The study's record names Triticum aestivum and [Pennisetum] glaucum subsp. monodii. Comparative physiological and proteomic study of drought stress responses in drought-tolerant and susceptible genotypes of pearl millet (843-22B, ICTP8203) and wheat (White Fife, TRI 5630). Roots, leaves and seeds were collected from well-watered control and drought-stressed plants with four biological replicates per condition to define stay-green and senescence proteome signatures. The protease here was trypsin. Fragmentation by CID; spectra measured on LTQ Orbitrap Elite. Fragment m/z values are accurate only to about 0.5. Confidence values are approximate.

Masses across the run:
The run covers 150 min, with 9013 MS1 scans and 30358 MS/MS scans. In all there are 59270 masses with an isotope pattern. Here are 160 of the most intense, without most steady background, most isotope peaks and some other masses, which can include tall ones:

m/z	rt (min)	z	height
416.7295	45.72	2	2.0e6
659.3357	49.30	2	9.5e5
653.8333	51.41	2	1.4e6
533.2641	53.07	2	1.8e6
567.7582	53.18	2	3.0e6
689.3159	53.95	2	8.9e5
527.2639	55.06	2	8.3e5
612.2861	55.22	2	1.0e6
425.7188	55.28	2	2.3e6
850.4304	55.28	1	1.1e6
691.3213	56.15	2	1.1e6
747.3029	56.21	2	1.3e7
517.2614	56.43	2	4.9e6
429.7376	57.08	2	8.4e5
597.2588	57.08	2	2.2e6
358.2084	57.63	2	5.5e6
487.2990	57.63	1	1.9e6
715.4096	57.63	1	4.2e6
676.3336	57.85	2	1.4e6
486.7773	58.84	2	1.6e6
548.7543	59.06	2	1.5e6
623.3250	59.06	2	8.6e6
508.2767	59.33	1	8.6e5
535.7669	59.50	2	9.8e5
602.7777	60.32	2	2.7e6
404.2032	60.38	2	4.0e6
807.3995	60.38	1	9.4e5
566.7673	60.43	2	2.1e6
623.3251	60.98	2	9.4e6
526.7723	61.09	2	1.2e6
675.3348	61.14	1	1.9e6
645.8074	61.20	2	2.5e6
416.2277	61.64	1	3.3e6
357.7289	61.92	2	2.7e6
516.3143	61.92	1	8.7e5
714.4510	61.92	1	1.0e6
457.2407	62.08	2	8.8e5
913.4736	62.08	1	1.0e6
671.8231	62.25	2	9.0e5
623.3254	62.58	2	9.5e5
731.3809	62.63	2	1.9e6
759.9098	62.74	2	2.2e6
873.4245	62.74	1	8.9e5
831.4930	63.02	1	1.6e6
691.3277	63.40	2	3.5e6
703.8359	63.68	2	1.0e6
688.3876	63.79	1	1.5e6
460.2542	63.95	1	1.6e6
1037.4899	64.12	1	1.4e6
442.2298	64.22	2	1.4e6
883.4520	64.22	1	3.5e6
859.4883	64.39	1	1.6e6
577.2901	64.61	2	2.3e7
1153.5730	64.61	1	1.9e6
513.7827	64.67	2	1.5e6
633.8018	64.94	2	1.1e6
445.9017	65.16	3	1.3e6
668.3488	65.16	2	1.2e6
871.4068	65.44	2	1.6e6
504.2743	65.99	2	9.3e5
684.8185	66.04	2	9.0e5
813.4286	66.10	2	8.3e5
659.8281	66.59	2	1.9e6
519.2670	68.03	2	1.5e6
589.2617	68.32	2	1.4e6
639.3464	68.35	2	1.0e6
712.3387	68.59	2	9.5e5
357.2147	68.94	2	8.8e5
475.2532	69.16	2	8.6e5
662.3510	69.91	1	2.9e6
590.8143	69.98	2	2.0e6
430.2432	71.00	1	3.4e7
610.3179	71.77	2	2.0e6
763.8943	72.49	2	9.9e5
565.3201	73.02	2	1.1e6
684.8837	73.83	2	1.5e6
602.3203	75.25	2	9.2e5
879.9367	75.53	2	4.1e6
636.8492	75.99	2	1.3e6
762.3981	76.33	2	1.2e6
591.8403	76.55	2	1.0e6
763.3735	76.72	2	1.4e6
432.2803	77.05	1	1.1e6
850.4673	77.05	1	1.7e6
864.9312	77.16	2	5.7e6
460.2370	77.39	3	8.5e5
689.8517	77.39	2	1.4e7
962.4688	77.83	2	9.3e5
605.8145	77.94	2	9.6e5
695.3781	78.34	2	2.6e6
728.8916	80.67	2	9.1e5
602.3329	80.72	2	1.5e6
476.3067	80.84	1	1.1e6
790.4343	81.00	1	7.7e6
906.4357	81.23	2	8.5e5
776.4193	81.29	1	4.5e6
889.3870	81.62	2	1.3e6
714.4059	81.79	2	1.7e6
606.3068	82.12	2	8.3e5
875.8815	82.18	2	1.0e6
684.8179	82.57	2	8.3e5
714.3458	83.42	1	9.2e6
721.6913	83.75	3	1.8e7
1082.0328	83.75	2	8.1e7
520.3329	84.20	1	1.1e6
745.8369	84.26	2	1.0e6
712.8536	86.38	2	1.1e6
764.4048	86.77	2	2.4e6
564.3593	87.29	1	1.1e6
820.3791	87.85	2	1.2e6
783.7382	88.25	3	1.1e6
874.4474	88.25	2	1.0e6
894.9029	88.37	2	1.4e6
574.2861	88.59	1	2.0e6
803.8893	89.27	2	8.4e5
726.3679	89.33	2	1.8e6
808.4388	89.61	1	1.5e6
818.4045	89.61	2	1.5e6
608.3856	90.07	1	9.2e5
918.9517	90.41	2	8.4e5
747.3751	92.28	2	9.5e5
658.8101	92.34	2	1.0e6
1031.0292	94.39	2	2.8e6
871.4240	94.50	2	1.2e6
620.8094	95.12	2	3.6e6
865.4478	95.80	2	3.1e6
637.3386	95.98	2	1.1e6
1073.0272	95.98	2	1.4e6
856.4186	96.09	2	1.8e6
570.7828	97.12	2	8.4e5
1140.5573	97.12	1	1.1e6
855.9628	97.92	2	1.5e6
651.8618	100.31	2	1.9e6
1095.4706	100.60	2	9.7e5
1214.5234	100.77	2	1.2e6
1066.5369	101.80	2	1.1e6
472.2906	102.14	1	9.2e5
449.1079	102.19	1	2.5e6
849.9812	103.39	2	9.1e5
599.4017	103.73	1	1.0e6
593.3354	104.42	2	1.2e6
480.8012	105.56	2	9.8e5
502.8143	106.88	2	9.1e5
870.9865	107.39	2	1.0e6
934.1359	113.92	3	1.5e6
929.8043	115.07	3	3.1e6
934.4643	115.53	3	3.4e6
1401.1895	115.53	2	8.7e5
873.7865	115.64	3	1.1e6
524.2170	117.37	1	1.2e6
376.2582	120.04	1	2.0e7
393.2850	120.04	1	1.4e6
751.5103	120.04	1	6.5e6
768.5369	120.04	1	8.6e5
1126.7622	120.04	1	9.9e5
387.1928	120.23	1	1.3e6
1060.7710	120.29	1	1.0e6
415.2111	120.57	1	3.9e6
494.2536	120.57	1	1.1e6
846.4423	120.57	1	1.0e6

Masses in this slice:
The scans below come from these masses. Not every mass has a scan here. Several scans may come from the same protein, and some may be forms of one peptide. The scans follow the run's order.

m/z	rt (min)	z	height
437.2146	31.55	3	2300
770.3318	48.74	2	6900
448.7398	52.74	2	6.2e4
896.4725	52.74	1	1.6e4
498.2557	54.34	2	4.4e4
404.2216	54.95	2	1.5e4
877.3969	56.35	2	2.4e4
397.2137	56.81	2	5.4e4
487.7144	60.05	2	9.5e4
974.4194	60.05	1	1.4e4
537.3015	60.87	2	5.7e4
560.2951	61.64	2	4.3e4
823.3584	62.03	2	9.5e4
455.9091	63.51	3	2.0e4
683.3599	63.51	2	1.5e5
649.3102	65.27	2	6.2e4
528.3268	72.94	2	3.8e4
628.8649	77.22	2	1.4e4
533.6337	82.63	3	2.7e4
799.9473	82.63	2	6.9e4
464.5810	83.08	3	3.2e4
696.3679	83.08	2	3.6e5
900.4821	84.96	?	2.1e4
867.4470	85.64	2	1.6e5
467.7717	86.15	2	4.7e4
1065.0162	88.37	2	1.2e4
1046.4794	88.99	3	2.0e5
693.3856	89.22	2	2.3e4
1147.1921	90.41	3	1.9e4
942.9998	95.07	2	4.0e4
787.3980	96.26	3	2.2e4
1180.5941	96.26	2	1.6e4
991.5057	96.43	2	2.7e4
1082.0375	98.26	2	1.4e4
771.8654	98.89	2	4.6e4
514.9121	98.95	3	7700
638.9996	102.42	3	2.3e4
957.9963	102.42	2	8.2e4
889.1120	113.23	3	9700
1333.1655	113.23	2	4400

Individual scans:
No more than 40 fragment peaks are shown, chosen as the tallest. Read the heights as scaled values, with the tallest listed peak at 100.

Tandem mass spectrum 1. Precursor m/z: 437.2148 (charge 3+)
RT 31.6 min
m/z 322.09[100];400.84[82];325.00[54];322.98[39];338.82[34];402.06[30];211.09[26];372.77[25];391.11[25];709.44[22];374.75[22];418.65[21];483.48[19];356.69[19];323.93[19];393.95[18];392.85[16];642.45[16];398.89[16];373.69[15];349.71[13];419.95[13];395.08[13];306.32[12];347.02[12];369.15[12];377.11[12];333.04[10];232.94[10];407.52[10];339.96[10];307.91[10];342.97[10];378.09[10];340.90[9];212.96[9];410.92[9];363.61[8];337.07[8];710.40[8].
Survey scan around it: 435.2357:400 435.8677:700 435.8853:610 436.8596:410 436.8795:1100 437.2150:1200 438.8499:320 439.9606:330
Putative IDs: no confident match

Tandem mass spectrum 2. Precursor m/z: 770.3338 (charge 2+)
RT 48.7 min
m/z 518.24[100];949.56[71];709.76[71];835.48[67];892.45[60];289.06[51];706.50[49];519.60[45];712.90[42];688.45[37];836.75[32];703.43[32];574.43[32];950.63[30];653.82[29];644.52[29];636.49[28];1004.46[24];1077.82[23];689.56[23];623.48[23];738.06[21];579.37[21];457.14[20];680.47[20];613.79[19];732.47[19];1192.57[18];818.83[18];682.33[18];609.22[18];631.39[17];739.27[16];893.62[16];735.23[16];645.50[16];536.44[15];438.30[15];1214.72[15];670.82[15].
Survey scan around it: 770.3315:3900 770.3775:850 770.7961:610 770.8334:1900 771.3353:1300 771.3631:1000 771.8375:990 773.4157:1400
Putative IDs:
1. YAGGNQGGPGYGGDNR, 99%
Peak identities: y2 = 289.06, y5 = 518.24, b7-NH3 = 631.39, y14-H2O++ = 644.52, y8 = 835.48, y9 = 892.45, y9 iso1 = 893.62, y10 = 949.56, y10 iso1 = 950.63, b11-H2O = 1004.46

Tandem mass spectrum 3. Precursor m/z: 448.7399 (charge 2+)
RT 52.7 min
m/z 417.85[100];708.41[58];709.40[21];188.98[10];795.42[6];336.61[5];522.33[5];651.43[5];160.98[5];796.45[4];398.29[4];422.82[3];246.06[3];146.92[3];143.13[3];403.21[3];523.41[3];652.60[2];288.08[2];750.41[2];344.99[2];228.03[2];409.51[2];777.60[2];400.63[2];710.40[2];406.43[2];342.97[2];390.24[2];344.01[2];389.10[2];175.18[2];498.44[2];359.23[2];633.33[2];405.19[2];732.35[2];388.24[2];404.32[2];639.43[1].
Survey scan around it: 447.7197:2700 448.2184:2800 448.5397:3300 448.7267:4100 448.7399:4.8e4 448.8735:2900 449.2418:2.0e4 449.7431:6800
Putative IDs:
1. TSGEYLVK, 99%
Peak identities: a2 = 160.98, b2 = 188.98, b3-H2O = 228.03, b3 = 246.06, y3 = 359.23, y7++ = 398.29, y4 = 522.33, y6 = 708.41, y6 iso1 = 709.40, b7 = 750.41, y7 = 795.42, y7 iso1 = 796.45

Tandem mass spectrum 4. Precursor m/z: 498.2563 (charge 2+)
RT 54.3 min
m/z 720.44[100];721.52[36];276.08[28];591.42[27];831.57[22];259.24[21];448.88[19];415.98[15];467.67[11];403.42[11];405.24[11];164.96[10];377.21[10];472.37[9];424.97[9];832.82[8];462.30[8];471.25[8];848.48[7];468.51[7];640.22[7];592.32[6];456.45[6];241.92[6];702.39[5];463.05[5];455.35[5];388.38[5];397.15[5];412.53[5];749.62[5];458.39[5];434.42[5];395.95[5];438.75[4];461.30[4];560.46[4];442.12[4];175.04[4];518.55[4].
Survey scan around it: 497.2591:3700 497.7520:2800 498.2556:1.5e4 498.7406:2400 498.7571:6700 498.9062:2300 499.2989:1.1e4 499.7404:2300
Putative IDs:
1. FQEETTLK, 55%
2. FQELTTEK, 30%
3. something unlisted, 15%
Peak identities (best match): b2-NH3 = 259.24, b2 = 276.08, a3 = 377.21, b3 = 405.24, y7-H2O++ = 415.98, y7++ = 424.97, y4 = 462.30, y5 = 591.42, y5 iso1 = 592.32, y6-H2O = 702.39, y6 = 720.44, y6 iso1 = 721.52, b7-H2O or y7-NH3 = 831.57, y7 = 848.48

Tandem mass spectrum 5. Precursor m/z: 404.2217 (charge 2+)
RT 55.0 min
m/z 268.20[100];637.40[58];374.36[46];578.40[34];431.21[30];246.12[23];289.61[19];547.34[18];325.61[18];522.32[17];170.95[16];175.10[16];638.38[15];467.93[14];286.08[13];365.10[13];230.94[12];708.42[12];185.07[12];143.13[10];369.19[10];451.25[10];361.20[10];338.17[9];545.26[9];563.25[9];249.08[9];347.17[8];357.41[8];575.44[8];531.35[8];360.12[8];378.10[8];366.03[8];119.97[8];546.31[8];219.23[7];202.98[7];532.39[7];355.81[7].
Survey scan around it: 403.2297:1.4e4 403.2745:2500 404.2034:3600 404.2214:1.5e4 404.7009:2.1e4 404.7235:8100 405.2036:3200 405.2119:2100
Putative IDs:
1. VADALYR, 99%
Peak identities: a2 = 143.13, b2 = 170.95, y1 = 175.10, b3-H2O = 268.20, b3 = 286.08, y2 = 338.17, y3 = 451.25, y4 = 522.32, y5 = 637.40, y5 iso1 = 638.38, y6 = 708.42

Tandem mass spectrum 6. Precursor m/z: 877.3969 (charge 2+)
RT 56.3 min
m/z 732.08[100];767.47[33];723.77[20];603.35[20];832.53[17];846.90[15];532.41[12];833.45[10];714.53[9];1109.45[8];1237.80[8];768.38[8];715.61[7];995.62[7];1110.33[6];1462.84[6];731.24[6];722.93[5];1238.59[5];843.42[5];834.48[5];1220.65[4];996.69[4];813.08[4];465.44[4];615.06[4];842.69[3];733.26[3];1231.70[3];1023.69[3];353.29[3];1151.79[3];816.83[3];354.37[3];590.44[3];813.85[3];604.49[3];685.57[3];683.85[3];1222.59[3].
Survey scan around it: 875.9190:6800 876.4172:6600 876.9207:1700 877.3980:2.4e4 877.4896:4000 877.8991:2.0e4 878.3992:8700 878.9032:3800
Putative IDs:
1. GYAPQQNYTQAGQDGR, 99%
Peak identities: y5 = 532.41, y6 = 603.35, y6 iso1 = 604.49, y7-NH3 = 714.53, y13++ = 732.08, y14++ = 767.47, y8 = 832.53, y8 iso1 = 833.45, b9 = 1023.69, y10 = 1109.45, y10 iso1 = 1110.33, b10 = 1151.79, y11-NH3 = 1220.65, b11 = 1222.59, y11 = 1237.80, y13 = 1462.84

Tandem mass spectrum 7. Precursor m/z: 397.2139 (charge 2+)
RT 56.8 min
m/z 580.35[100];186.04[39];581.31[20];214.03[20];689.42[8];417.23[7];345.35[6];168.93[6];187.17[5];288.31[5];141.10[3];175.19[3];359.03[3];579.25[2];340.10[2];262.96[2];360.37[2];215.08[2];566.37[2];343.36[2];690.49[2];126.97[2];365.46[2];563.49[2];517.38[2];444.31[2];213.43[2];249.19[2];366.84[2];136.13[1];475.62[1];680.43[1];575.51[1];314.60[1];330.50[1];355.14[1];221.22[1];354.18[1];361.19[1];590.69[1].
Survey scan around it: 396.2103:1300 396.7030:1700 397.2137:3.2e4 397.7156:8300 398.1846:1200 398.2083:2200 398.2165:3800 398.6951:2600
Putative IDs:
1. LVFDSGR, 70%
2. something unlisted, 30%
Peak identities: y1 = 175.19, y2-H2O = 214.03, y4-NH3 = 417.23

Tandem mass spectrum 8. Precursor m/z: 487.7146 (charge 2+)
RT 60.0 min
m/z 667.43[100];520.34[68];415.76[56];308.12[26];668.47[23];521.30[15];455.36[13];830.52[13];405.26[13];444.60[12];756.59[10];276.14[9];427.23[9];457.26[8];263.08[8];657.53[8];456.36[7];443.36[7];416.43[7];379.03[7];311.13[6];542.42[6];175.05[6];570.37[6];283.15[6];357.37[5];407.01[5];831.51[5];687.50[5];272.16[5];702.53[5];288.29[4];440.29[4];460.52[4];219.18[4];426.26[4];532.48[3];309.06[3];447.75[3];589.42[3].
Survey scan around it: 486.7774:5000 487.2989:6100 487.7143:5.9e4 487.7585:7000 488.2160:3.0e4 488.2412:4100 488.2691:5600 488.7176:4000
Putative IDs:
1. SGYFDETR, 99%
Peak identities: y1 = 175.05, y2 = 276.14, b3 = 308.12, y3 = 405.26, y6++ = 415.76, a4 = 427.23, y7++ = 444.60, b4 = 455.36, y4 = 520.34, y4 iso1 = 521.30, a5 = 542.42, b5 = 570.37, y5 = 667.43, y5 iso1 = 668.47, y6 = 830.52, y6 iso1 = 831.51

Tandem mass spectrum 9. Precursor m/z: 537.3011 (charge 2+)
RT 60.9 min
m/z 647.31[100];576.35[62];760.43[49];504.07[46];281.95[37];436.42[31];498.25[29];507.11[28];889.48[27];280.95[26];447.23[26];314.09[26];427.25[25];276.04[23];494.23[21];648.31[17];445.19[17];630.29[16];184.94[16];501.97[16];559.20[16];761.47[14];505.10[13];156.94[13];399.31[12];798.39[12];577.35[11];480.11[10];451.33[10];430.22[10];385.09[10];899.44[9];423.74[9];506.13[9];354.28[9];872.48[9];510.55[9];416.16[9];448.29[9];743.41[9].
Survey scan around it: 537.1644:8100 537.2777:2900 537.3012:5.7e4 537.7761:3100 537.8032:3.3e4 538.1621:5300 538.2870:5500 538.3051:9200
Putative IDs:
1. ALEIAEK[Carbamyl]TR, 90%
Peak identities: y2 = 276.04, b3 = 314.09, b4 = 427.25, y3-NH3 = 430.22, y7-H2O++ = 436.42, y7++ = 445.19, y3 = 447.23, y3 iso1 = 448.29, b5 = 498.25, y8++ = 501.97, y4 = 576.35, y4 iso1 = 577.35, y5-NH3 = 630.29, y5 = 647.31, y5 iso1 = 648.31, y6-NH3 = 743.41, y6 = 760.43, y6 iso1 = 761.47, b7 = 798.39, y7 = 889.48, b8 = 899.44

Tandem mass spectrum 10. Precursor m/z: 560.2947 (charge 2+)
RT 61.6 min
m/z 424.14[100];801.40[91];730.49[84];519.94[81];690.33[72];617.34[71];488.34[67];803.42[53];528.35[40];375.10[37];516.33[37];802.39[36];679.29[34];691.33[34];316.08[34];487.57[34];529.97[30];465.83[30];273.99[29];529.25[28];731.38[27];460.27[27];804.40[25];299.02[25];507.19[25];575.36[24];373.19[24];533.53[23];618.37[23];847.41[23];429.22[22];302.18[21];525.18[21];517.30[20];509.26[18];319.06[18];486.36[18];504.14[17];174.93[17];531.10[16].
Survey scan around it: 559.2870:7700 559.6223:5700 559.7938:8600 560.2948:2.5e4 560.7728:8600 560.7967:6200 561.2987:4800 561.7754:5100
Putative IDs:
1. M[Oxidation]K[Carbamyl]ALEIAER, 75%
2. [Carbamyl]-M[Oxidation]KALEIAER, 15%
Peak identities (best match): y1 = 174.93, b2-NH3 = 302.18, b2 = 319.06, b3-NH3 = 373.19, y3 = 375.10, y4 = 488.34, y5 = 617.34, y5 iso1 = 618.37, y6 = 730.49, y6 iso1 = 731.38, y7 = 801.40, y7 iso1 = 802.39

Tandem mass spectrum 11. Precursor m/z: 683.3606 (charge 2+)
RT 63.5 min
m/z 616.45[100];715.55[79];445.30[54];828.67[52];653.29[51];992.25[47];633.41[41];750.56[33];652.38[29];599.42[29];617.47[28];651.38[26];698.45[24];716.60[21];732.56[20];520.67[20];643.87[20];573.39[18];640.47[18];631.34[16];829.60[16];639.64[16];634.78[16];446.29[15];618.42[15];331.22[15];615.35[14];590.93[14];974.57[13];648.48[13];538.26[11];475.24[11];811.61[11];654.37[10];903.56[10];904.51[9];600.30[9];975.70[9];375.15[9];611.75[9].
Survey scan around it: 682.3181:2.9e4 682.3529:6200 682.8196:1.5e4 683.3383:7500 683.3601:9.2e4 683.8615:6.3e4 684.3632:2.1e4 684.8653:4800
Putative IDs:
1. TSGEYLVK[Carbamyl]NGVR, 90%
Peak identities: y3 = 331.22, b4 = 375.15, y4 = 445.30, y4 iso1 = 446.29, b5 = 538.26, y5-NH3 = 599.42, y5-NH3 iso1 = 600.30, y5 = 616.45, y5 iso1 = 617.47, b6 = 651.38, y6-NH3 = 698.45, y6 = 715.55, y6 iso1 = 716.60, b7 = 750.56, y7-NH3 = 811.61, y7 = 828.67, y7 iso1 = 829.60, b8-H2O = 903.56

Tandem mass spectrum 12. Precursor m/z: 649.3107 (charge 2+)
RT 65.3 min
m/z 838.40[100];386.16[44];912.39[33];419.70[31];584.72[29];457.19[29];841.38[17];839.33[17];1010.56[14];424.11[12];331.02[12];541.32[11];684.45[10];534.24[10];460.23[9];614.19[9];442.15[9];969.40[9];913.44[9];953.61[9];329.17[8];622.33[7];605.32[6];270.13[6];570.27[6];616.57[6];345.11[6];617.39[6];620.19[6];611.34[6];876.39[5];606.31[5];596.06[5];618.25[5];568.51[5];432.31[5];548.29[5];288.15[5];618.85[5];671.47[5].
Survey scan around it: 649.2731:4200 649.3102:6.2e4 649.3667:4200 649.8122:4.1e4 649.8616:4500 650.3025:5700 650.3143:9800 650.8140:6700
Putative IDs:
1. [Acetyl]-SSAGDPGGGIAGPGR, 99%
Peak identities: b3-H2O = 270.13, b3 = 288.15, y3 = 329.17, b4 = 345.11, y4 = 386.16, y10++ = 419.70, b5-H2O = 442.15, y5 = 457.19, b5 = 460.23, y13++ = 541.32, y6 = 570.27, y14++ = 584.72, b7-H2O = 596.06, b7 = 614.19, y8 = 684.45, y10 = 838.40, y10 iso1 = 839.33, b10 = 841.38, b11 = 912.39, b11 iso1 = 913.44, y11 = 953.61, b12 = 969.40, y12 = 1010.56

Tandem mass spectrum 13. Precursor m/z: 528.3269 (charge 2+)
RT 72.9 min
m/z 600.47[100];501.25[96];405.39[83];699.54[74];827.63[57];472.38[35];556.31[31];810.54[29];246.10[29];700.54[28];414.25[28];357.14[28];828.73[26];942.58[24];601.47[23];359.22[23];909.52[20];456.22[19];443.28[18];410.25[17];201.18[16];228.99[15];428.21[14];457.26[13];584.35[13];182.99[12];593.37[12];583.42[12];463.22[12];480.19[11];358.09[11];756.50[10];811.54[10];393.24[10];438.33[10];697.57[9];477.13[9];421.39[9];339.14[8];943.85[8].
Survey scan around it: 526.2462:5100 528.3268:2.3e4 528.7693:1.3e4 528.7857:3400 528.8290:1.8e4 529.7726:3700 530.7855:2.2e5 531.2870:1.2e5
Putative IDs:
1. LDQVQLIVK, 99%
Peak identities: a2 = 201.18, b2 = 228.99, y2 = 246.10, b3-H2O = 339.14, b3 = 357.14, y3 = 359.22, y7++ = 414.25, b4-H2O = 438.33, b4 = 456.22, y4 = 472.38, y5-NH3 = 583.42, b5 = 584.35, y5 = 600.47, y5 iso1 = 601.47, b6 = 697.57, y6 = 699.54, y6 iso1 = 700.54, b7 = 810.54, b7 iso1 = 811.54, y7 = 827.63, y7 iso1 = 828.73, b8 = 909.52, y8 = 942.58

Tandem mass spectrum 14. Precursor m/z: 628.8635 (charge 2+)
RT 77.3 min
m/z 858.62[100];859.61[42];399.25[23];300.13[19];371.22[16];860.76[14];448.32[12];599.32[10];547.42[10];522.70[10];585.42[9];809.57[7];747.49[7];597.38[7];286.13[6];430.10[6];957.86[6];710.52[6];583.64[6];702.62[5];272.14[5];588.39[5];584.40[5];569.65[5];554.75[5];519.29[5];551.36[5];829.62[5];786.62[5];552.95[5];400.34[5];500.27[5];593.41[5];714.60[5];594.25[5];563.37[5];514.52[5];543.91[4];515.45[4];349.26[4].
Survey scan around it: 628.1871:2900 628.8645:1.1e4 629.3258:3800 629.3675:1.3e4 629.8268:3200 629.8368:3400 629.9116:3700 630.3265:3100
Putative IDs:
1. LGEVPTLVVSSR, 99%
Peak identities: b3 = 300.13, y3 = 349.26, a4 = 371.22, b4 = 399.25, b4 iso1 = 400.34, y4 = 448.32, y10++ = 543.91, y5 = 547.42, b6 = 597.38, b7 = 710.52, b8 = 809.57, y8 = 858.62, y8 iso1 = 859.61

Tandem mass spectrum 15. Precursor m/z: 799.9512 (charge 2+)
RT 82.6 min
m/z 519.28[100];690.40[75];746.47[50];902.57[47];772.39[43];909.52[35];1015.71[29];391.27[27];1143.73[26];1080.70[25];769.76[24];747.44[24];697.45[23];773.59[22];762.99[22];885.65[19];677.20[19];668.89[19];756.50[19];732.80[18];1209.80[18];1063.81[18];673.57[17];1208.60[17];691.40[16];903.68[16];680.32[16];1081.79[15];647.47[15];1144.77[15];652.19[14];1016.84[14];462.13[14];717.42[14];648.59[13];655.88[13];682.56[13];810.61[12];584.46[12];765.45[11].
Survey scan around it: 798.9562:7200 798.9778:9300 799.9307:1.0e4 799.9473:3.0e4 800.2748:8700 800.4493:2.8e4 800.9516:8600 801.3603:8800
Against scan 13, the neutral mass is about 543.25 Da heavier. Shared peaks include that scan's b5, b6, b7 and b8. Moved by the same mass: scan 13's y3 to 902.57 (y8 here), y4 to 1015.71 (y9 here), y5 to 1143.73 (y10 here).
Putative IDs:
1. LDQVQLIVK[Carbamyl]GASER, 90%
Peak identities: y3 = 391.27, y5 = 519.28, b5 = 584.46, b6-NH3 = 680.32, y6 = 690.40, y6 iso1 = 691.40, b6 = 697.45, b7 = 810.61, y8 = 902.57, y8 iso1 = 903.68, b8 = 909.52, y9 = 1015.71, y9 iso1 = 1016.84, b9 = 1080.70, b9 iso1 = 1081.79, y10 = 1143.73, y10 iso1 = 1144.77

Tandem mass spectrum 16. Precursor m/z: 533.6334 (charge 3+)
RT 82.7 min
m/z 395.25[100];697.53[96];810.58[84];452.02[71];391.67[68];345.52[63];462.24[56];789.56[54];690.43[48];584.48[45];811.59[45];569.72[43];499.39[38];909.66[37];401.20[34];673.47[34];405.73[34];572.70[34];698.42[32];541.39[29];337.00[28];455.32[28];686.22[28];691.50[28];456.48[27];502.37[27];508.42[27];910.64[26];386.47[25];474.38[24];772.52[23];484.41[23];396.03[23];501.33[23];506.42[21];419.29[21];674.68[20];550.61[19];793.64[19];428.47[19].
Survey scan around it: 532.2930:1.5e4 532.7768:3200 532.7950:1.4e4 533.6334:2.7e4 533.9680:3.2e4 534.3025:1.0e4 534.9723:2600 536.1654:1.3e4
Same neutral mass as scan 15, at another charge and at about the same time. Recurring here: that scan's b5, b6, b7, b8 and y6.
Putative IDs:
1. LDQVQLIVK[Carbamyl]GASER, 90%
Peak identities: y7-H2O++ = 386.47, y7++ = 395.25, b7++ = 405.73, y8++ = 452.02, b8++ = 455.32, y4 = 462.24, y5-H2O = 501.33, y5-NH3 = 502.37, y9++ = 508.42, b10++ = 569.72, y10++ = 572.70, b5 = 584.48, y12++ = 686.22, y6 = 690.43, y6 iso1 = 691.50, b6 = 697.53, b6 iso1 = 698.42, y7-NH3 = 772.52, y7 = 789.56, b7 = 810.58, b7 iso1 = 811.59, b8 = 909.66, b8 iso1 = 910.64

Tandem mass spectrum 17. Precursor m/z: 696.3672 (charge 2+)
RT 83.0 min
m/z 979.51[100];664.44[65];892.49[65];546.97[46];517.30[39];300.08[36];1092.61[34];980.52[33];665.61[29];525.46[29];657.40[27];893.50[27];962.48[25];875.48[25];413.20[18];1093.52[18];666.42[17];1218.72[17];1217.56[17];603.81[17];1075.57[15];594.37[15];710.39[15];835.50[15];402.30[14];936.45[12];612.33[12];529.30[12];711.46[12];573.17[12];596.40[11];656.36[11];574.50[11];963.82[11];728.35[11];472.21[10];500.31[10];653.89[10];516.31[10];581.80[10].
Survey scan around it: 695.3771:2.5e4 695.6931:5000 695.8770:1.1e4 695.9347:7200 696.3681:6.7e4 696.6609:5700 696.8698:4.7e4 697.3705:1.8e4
Putative IDs:
1. DAILSGK[Carbamyl]FDQVR, 90%
Peak identities: b3 = 300.08, y3 = 402.30, b4 = 413.20, a5 = 472.21, b5 = 500.31, y4 = 517.30, a6 = 529.30, y9++ = 546.97, y10-H2O++ = 594.37, y5 = 664.44, y5 iso1 = 665.61, b7-H2O = 710.39, b7 = 728.35, y6 = 835.50, b8 = 875.48, y7 = 892.49, y7 iso1 = 893.50, y8-NH3 or a9 = 962.48, y8 = 979.51, y8 iso1 = 980.52, y9-NH3 = 1075.57, y9 = 1092.61, y9 iso1 = 1093.52, b11 = 1217.56

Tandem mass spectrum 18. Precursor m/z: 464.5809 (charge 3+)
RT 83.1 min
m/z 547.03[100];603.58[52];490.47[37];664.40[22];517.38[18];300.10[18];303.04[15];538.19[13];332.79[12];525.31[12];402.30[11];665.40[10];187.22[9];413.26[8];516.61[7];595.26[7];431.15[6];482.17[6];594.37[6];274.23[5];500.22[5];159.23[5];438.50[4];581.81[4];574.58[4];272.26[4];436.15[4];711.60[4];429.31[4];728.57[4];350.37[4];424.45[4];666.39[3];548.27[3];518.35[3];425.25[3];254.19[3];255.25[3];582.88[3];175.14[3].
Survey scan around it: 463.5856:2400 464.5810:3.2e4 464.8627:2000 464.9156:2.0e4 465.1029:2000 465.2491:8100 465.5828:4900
The same neutral mass as scan 17, in a different charge state and at about the same time. Shared peaks include scan 17's b3, b4, b7, y3, y4, y5 and y9++.
Putative IDs:
1. DAILSGK[Carbamyl]FDQVR, 70%
2. something unlisted, 30%
Peak identities: y1 = 175.14, b2 = 187.22, a3 = 272.26, y2 = 274.23, b3 = 300.10, y5++ = 332.79, y3 = 402.30, b4 = 413.26, y8++ = 490.47, y4 = 517.38, y4 iso1 = 518.35, y9++ = 547.03, y10++ = 603.58, y5 = 664.40, y5 iso1 = 665.40, b7 = 728.57

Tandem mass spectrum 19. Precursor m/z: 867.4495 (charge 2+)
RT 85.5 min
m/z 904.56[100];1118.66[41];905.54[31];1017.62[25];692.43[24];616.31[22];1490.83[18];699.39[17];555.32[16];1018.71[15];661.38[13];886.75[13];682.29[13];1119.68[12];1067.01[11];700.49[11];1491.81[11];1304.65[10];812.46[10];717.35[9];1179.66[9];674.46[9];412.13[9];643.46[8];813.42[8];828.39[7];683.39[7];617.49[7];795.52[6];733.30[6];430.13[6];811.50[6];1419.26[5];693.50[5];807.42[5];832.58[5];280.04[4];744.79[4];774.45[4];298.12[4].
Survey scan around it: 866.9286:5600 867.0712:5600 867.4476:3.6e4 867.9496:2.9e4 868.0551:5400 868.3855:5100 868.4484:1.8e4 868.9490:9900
Putative IDs:
1. [Acetyl]-ATTNWTLPDHPTLPK, 99%
Peak identities: b3-H2O = 298.12, b4-H2O = 412.13, b4 = 430.13, y5 = 555.32, b5 = 616.31, b5 iso1 = 617.49, y6-H2O = 674.46, y6 = 692.43, y6 iso1 = 693.50, b6-H2O = 699.39, b6 = 717.35, y7 = 807.42, b7-H2O = 812.46, y8 = 904.56, y8 iso1 = 905.54, y9 = 1017.62, y9 iso1 = 1018.71, y10 = 1118.66, y10 iso1 = 1119.68, b10 = 1179.66, y11 = 1304.65, b13 = 1490.83, b13 iso1 = 1491.81

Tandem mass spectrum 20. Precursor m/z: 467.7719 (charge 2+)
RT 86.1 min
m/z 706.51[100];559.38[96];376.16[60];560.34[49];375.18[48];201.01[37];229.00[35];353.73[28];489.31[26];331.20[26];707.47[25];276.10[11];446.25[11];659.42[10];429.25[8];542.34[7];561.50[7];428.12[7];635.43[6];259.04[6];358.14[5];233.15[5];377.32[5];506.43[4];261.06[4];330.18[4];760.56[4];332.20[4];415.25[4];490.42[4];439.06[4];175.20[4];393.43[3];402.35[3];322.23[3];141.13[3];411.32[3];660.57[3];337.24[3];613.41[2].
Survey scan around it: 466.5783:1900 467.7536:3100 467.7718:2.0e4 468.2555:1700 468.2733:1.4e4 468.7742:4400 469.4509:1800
Putative IDs:
1. DLFLAVTR, 99%
Peak identities: y1 = 175.20, a2 = 201.01, b2 = 229.00, y2 = 276.10, y6++ = 353.73, y3 = 375.18, b3 = 376.16, b3 iso1 = 377.32, y4-NH3 = 429.25, y4 = 446.25, b4 = 489.31, b4 iso1 = 490.42, y5 = 559.38, b6 = 659.42, b6 iso1 = 660.57, y6 = 706.51, y6 iso1 = 707.47, b7 = 760.56

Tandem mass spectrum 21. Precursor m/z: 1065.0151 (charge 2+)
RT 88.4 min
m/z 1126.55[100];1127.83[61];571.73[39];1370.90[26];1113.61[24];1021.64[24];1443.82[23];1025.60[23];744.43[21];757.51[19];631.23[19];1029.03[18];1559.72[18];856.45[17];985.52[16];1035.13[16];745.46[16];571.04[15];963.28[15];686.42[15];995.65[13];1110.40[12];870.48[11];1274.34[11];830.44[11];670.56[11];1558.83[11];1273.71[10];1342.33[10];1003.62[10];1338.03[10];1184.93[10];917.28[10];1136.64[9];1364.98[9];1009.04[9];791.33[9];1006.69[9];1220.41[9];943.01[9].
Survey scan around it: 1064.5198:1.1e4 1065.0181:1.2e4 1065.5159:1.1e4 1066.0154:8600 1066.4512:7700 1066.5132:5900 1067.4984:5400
Putative IDs:
1. STAELAWADAGAEVADPEVAR, 99%
Peak identities: y5 = 571.73, y6 = 686.42, y7 = 757.51, b8 = 830.44, y8 = 856.45, y9 = 985.52, y20++ = 1021.64, y11 = 1113.61, b12-H2O = 1126.55, b13 = 1273.71, y14 = 1370.90, b15 = 1443.82, b16 = 1558.83

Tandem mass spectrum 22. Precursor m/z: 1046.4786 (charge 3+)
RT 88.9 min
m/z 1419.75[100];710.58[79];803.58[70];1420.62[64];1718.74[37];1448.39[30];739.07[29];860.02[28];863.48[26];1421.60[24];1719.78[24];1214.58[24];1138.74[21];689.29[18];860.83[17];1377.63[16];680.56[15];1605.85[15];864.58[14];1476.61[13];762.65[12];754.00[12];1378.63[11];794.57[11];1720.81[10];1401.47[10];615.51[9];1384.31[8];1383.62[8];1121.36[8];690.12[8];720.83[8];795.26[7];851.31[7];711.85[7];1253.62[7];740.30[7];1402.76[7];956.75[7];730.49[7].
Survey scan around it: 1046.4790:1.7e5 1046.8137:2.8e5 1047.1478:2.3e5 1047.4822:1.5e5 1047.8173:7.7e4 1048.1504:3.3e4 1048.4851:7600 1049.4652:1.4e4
Putative IDs:
1. SGYFDETREEYVEIPSDSGITFNEQPK, 90%
Peak identities: y5 = 615.51, b11++ = 689.29, y13++ = 710.58, b12++ = 739.07, y6 = 762.65, b13-H2O++ = 794.57, b13++ = 803.58, b14++ = 860.02, y7 = 863.48, y7 iso1 = 864.58, b10 = 1214.58, b11 = 1377.63, b11 iso1 = 1378.63, b24++ = 1383.62, y13-NH3 = 1402.76, y13 = 1419.75, y13 iso1 = 1420.62, b12 = 1476.61, b13 = 1605.85, b14 = 1718.74, b14 iso1 = 1719.78

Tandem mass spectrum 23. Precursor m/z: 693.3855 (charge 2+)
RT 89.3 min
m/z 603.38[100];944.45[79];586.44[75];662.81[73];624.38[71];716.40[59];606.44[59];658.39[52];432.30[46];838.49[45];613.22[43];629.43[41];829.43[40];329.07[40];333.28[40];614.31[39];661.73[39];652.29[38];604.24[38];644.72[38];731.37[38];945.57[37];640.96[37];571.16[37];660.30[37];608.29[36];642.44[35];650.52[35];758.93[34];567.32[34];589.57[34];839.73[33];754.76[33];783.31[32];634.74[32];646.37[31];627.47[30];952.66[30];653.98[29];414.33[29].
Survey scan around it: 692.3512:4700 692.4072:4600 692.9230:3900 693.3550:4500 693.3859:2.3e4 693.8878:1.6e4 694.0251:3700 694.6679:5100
Putative IDs:
1. DVNLDLIK[Carbamyl]VEGK, 85%
2. something unlisted, 15%
Peak identities: b3 = 329.07, y3 = 333.28, a4 or y4-H2O = 414.33, y4 = 432.30, y10++ = 586.44, y5 = 603.38, y5 iso1 = 604.24, y6 = 716.40, b7 = 783.31, y7 = 829.43, y8 = 944.45, y8 iso1 = 945.57

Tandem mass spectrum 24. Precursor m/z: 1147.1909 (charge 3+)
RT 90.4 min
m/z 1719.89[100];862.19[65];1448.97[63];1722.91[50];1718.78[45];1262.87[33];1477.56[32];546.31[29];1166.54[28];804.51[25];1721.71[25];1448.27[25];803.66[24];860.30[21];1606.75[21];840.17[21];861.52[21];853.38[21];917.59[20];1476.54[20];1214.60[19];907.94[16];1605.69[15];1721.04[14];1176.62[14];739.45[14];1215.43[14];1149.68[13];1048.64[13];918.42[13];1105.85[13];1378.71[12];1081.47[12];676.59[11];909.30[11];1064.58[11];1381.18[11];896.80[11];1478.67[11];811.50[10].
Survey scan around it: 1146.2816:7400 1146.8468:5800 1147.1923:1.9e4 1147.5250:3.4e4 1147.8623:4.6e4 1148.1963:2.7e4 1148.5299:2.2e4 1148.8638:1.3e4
Putative IDs:
1. SGYFDETREEYVEIPSDSGITFNEQPK[Carbamyl]MK, 40%
2. something unlisted, 60%
Peak identities: y4 = 546.31, b13++ or y6 = 803.66, b14++ = 860.30, y7 = 917.59, y7 iso1 = 918.42, y8 = 1064.58, b19++ = 1081.47, b10 = 1214.60, b10 iso1 = 1215.43, b12 = 1476.54, b13 = 1605.69, y14-H2O = 1606.75, b14 = 1718.78, y15 = 1721.71

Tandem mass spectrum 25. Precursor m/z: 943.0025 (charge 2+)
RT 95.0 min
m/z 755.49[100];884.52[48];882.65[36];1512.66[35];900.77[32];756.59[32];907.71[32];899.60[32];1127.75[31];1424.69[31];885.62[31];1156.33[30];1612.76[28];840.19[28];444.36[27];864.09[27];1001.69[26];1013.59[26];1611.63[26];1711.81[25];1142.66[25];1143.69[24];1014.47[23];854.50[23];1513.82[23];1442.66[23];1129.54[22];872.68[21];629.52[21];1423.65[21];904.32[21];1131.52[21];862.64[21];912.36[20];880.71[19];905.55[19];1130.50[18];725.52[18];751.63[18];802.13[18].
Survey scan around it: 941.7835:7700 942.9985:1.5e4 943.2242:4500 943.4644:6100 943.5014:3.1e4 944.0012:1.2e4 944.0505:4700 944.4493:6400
Putative IDs:
1. [Acetyl]-ATIVNTTEEEPTLAVVR, 90%
Peak identities: y4 = 444.36, b7-H2O = 725.52, y7 = 755.49, y7 iso1 = 756.59, b8-H2O = 854.50, y8 = 884.52, y8 iso1 = 885.62, y9 = 1013.59, y10 = 1142.66, b13-H2O = 1423.65, b13-NH3 = 1424.69, b14 = 1512.66, b14 iso1 = 1513.82

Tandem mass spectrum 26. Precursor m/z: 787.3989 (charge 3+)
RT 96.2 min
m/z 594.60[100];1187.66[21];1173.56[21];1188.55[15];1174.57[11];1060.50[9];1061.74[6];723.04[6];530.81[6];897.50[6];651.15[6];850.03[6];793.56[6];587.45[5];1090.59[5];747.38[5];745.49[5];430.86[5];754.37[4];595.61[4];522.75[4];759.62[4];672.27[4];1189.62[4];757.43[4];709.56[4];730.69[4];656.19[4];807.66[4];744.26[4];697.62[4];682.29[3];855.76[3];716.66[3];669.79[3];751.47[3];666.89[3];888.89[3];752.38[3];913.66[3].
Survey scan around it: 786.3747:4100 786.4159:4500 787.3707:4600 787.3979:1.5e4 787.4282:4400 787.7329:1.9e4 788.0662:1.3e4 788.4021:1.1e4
Putative IDs:
1. AEPK[Carbamyl]ANDQYLPPFVIVDESGK, 25%
2. [Carbamyl]-AEPKANDQYLPPFVIVDESGK, 10%
3. something unlisted, 65%
Peak identities (best match): b9++ = 530.81, b10++ = 587.45, y11++ = 594.60, y7 = 747.38, b14++ = 807.66, b8 = 897.50, b16++ = 913.66, b9 = 1060.50, y10 = 1090.59, b10 = 1173.56, b10 iso1 = 1174.57, y11 = 1187.66, y11 iso1 = 1188.55

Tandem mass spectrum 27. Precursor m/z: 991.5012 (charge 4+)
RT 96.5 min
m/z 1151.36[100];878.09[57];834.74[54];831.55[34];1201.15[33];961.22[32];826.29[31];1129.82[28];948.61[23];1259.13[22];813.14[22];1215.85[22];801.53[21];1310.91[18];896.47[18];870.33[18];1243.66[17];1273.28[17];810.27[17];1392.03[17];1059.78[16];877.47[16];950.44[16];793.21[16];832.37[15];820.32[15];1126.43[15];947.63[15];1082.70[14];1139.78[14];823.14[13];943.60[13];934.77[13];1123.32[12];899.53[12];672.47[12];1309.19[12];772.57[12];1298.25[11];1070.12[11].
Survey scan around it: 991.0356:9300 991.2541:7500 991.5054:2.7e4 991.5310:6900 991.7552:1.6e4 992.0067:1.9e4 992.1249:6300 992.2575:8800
Putative IDs: unidentified

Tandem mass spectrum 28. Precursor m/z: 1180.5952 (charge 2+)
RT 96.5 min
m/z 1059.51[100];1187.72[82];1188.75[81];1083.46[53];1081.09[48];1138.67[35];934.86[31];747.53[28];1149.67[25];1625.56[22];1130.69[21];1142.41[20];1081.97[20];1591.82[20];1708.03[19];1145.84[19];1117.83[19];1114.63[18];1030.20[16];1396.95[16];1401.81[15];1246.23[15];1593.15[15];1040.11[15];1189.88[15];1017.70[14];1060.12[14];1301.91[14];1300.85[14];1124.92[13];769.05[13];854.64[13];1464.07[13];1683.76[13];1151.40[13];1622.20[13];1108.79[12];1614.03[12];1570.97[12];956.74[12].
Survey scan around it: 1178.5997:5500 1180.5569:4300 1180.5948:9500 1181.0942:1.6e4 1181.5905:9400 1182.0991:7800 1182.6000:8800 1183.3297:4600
Putative IDs:
1. [Carbamyl]-AEPKANDQYLPPFVIVDESGK, 35%
2. something unlisted, 65%
Peak identities: y7 = 747.53, y19++ = 1059.51, y11 = 1187.72, y12 = 1300.85, y13 = 1464.07, y14 = 1591.82, b14 = 1614.03

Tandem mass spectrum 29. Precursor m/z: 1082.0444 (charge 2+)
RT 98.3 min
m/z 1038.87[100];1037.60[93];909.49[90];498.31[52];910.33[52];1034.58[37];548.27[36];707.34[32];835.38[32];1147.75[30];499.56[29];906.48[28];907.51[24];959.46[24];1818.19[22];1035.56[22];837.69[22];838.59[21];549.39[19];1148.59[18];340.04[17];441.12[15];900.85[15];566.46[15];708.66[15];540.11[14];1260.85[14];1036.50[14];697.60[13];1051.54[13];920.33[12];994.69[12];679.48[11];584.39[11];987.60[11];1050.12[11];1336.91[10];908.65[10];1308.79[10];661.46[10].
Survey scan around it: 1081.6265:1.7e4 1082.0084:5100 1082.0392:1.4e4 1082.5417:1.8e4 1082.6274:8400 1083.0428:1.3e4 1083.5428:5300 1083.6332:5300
Putative IDs: not identified

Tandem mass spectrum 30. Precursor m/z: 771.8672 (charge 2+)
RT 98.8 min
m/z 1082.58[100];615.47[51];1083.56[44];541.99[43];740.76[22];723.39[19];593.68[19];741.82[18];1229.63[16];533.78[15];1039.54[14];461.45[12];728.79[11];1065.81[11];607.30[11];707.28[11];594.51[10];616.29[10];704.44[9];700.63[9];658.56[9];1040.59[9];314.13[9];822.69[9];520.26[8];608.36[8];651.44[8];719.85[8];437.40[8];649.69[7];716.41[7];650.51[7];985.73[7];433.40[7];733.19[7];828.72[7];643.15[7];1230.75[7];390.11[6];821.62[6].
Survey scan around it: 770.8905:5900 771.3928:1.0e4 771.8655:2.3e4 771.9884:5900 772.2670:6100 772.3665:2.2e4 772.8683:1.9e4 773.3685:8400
Putative IDs:
1. ALEFPDFDK[Carbamyl]FDR, 90%
Peak identities: b3 = 314.13, a4 = 433.40, y3 = 437.40, b4 = 461.45, y8++ = 541.99, y4 = 608.36, y9++ = 615.47, y5 = 723.39, y8 = 1082.58, y8 iso1 = 1083.56, y9 = 1229.63, y9 iso1 = 1230.75

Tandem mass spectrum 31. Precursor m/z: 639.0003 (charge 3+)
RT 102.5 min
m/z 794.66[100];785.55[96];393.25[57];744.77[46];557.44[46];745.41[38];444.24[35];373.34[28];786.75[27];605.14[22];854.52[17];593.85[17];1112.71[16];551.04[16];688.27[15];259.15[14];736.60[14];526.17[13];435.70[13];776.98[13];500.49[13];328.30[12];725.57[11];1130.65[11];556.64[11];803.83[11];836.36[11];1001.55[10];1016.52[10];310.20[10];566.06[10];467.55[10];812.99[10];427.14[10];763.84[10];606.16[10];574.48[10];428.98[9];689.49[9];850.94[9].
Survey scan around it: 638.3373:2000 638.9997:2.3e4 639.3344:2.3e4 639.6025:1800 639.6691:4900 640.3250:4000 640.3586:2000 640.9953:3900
Putative IDs:
1. [Acetyl]-ATIVNTTEEEPMLAVVR, 99%
Peak identities: b3-H2O = 310.20, b3 = 328.30, y3 = 373.34, y7++ = 393.25, y4 = 444.24, y5 = 557.44, b10++ = 566.06, b13++ = 736.60, y13++ = 744.77, y7 = 785.55, y14++ = 794.66, y15++ = 850.94, b8-H2O = 854.52, b9 = 1001.55, b10 = 1130.65

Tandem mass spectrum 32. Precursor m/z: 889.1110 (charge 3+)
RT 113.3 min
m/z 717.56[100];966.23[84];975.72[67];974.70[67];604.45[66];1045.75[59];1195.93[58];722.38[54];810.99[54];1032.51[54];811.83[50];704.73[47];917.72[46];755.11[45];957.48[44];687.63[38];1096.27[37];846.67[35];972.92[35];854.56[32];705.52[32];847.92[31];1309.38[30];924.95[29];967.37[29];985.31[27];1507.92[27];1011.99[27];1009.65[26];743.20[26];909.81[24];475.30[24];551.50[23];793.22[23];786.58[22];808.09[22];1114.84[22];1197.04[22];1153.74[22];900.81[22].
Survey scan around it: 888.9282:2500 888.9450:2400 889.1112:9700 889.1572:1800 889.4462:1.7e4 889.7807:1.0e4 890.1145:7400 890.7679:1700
Putative IDs:
1. SQDYDIGDGTTGVVVLAGSLLEQAEK, 90%
Peak identities: y4 = 475.30, y5 = 604.45, b14++ = 704.73, y6 = 717.56, b6 = 722.38, b16++ = 810.99, b17++ = 846.67, b19-H2O++ = 909.81, y8 = 917.72, b20-H2O++ = 966.23, y20++ = 972.92, y9 = 974.70, y10 = 1045.75, b22++ = 1096.27, b11 = 1153.74, b24++ = 1195.93, b15 = 1507.92

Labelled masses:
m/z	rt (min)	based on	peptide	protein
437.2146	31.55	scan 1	no label	-
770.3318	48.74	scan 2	YAGGNQGGPGYGGDNR	MORF/ORRM1/DAG-like MORF domain-containing protein (A0A3B6HTZ6)
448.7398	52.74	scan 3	TSGEYLVK	phosphoglycerate mutase (2,3-diphosphoglycerate-independent) (A0A3B6EK73)
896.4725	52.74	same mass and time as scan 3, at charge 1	TSGEYLVK	phosphoglycerate mutase (2,3-diphosphoglycerate-independent) (A0A3B6EK73)
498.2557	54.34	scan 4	FQEETTLK (uncertain)	-
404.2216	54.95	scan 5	VADALYR	Myb-like domain-containing protein (A0A9R1EED2)
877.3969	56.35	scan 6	GYAPQQNYTQAGQDGR	MORF/ORRM1/DAG-like MORF domain-containing protein (A0A3B6HTZ6)
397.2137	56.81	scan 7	LVFDSGR (uncertain)	Myb-like domain-containing protein (A0A9R1EED2), if the peptide is right
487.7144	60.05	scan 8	SGYFDETR	phosphoglycerate mutase (2,3-diphosphoglycerate-independent) (A0A3B6EK73)
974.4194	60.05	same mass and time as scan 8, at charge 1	SGYFDETR	phosphoglycerate mutase (2,3-diphosphoglycerate-independent) (A0A3B6EK73)
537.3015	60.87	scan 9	ALEIAEK[Carbamyl]TR	a variant or close relative of phosphoglycerate mutase (2,3-diphosphoglycerate-independent) (A0A3B6EK73)
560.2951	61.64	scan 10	M[Oxidation]K[Carbamyl]ALEIAER (site uncertain)	phosphoglycerate mutase (2,3-diphosphoglycerate-independent) (A0A3B6EK73)
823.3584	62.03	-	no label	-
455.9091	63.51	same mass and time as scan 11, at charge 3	TSGEYLVK[Carbamyl]NGVR	phosphoglycerate mutase (2,3-diphosphoglycerate-independent) (A0A3B6EK73)
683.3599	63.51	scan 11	TSGEYLVK[Carbamyl]NGVR	phosphoglycerate mutase (2,3-diphosphoglycerate-independent) (A0A3B6EK73)
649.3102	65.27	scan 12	[Acetyl]-SSAGDPGGGIAGPGR	Myb-like domain-containing protein (A0A9R1EED2)
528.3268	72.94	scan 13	LDQVQLIVK	phosphoglycerate mutase (2,3-diphosphoglycerate-independent) (A0A3B6EK73)
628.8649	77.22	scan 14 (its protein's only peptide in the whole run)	LGEVPTLVVSSR	Cytochrome P450 (A0A9R1DLQ4) (rests on one peptide)
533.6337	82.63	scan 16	LDQVQLIVK[Carbamyl]GASER	phosphoglycerate mutase (2,3-diphosphoglycerate-independent) (A0A3B6EK73)
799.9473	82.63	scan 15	LDQVQLIVK[Carbamyl]GASER	phosphoglycerate mutase (2,3-diphosphoglycerate-independent) (A0A3B6EK73)
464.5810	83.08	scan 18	DAILSGK[Carbamyl]FDQVR (uncertain)	phosphoglycerate mutase (2,3-diphosphoglycerate-independent) (A0A3B6EK73), if the peptide is right
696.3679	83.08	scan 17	DAILSGK[Carbamyl]FDQVR	phosphoglycerate mutase (2,3-diphosphoglycerate-independent) (A0A3B6EK73)
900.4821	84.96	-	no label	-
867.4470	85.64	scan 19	[Acetyl]-ATTNWTLPDHPTLPK	phosphoglycerate mutase (2,3-diphosphoglycerate-independent) (A0A3B6EK73)
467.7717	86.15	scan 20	DLFLAVTR	Eukaryotic translation initiation factor 3 subunit M (A0A9R1IZH7)
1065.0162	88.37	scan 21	STAELAWADAGAEVADPEVAR	Eukaryotic translation initiation factor 3 subunit M (A0A9R1IZH7)
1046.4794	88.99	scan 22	SGYFDETREEYVEIPSDSGITFNEQPK	phosphoglycerate mutase (2,3-diphosphoglycerate-independent) (A0A3B6EK73)
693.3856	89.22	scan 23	DVNLDLIK[Carbamyl]VEGK	T-complex protein 1 subunit epsilon (W5HBZ2)
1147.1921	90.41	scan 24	SGYFDETREEYVEIPSDSGITFNEQPK[Carbamyl]MK (only a guess)	phosphoglycerate mutase (2,3-diphosphoglycerate-independent) (A0A3B6EK73), if the peptide is right
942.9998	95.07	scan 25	[Acetyl]-ATIVNTTEEEPTLAVVR	a variant or close relative of Eukaryotic translation initiation factor 3 subunit M (A0A9R1IZH7)
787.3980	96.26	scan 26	AEPK[Carbamyl]ANDQYLPPFVIVDESGK (only a guess)	phosphoglycerate mutase (2,3-diphosphoglycerate-independent) (A0A3B6EK73), if the peptide is right
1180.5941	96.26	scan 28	[Carbamyl]-AEPKANDQYLPPFVIVDESGK (only a guess)	phosphoglycerate mutase (2,3-diphosphoglycerate-independent) (A0A3B6EK73), if the peptide is right
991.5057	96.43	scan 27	no label	-
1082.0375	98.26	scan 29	no label	-
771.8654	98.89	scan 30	ALEFPDFDK[Carbamyl]FDR	phosphoglycerate mutase (2,3-diphosphoglycerate-independent) (A0A3B6EK73)
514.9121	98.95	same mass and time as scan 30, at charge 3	ALEFPDFDK[Carbamyl]FDR	phosphoglycerate mutase (2,3-diphosphoglycerate-independent) (A0A3B6EK73)
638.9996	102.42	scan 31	[Acetyl]-ATIVNTTEEEPMLAVVR	Eukaryotic translation initiation factor 3 subunit M (A0A9R1IZH7)
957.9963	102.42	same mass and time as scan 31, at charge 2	[Acetyl]-ATIVNTTEEEPMLAVVR	Eukaryotic translation initiation factor 3 subunit M (A0A9R1IZH7)
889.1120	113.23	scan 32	SQDYDIGDGTTGVVVLAGSLLEQAEK	T-complex protein 1 subunit epsilon (W5HBZ2)
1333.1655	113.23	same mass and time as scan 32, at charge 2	SQDYDIGDGTTGVVVLAGSLLEQAEK	T-complex protein 1 subunit epsilon (W5HBZ2)

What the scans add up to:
- Scans 2 and 6: 2 peptides of MORF/ORRM1/DAG-like MORF domain-containing protein (LOC123086551, A0A3B6HTZ6, Triticum aestivum). These scans cover residues 253-268 and 370-385 of its 414 residues.
- Scans 3, 8, 9, 10, 11, 13, 15, 16, 17, 19, 22 and 30: 11 peptides of phosphoglycerate mutase (2,3-diphosphoglycerate-independent) (LOC543487, A0A3B6EK73, Triticum aestivum) or of its close relatives. Scans 18, 24, 26 and 28 may belong here too.
- Scans 5 and 12: 2 peptides of Myb-like domain-containing protein (CFC21_023637, A0A9R1EED2, Triticum aestivum). These scans cover residues 2-16 and 337-343 of its 348 residues. Scan 7 may belong here too.
- Scans 20, 21, 25 and 31: 4 peptides of Eukaryotic translation initiation factor 3 subunit M (CFC21_014733, A0A9R1IZH7, Triticum aestivum) or of its close relatives.
- Scans 23 and 32: 2 peptides of T-complex protein 1 subunit epsilon (LOC123148006, W5HBZ2, Triticum aestivum). These scans cover residues 93-118 and 199-210 of its 535 residues.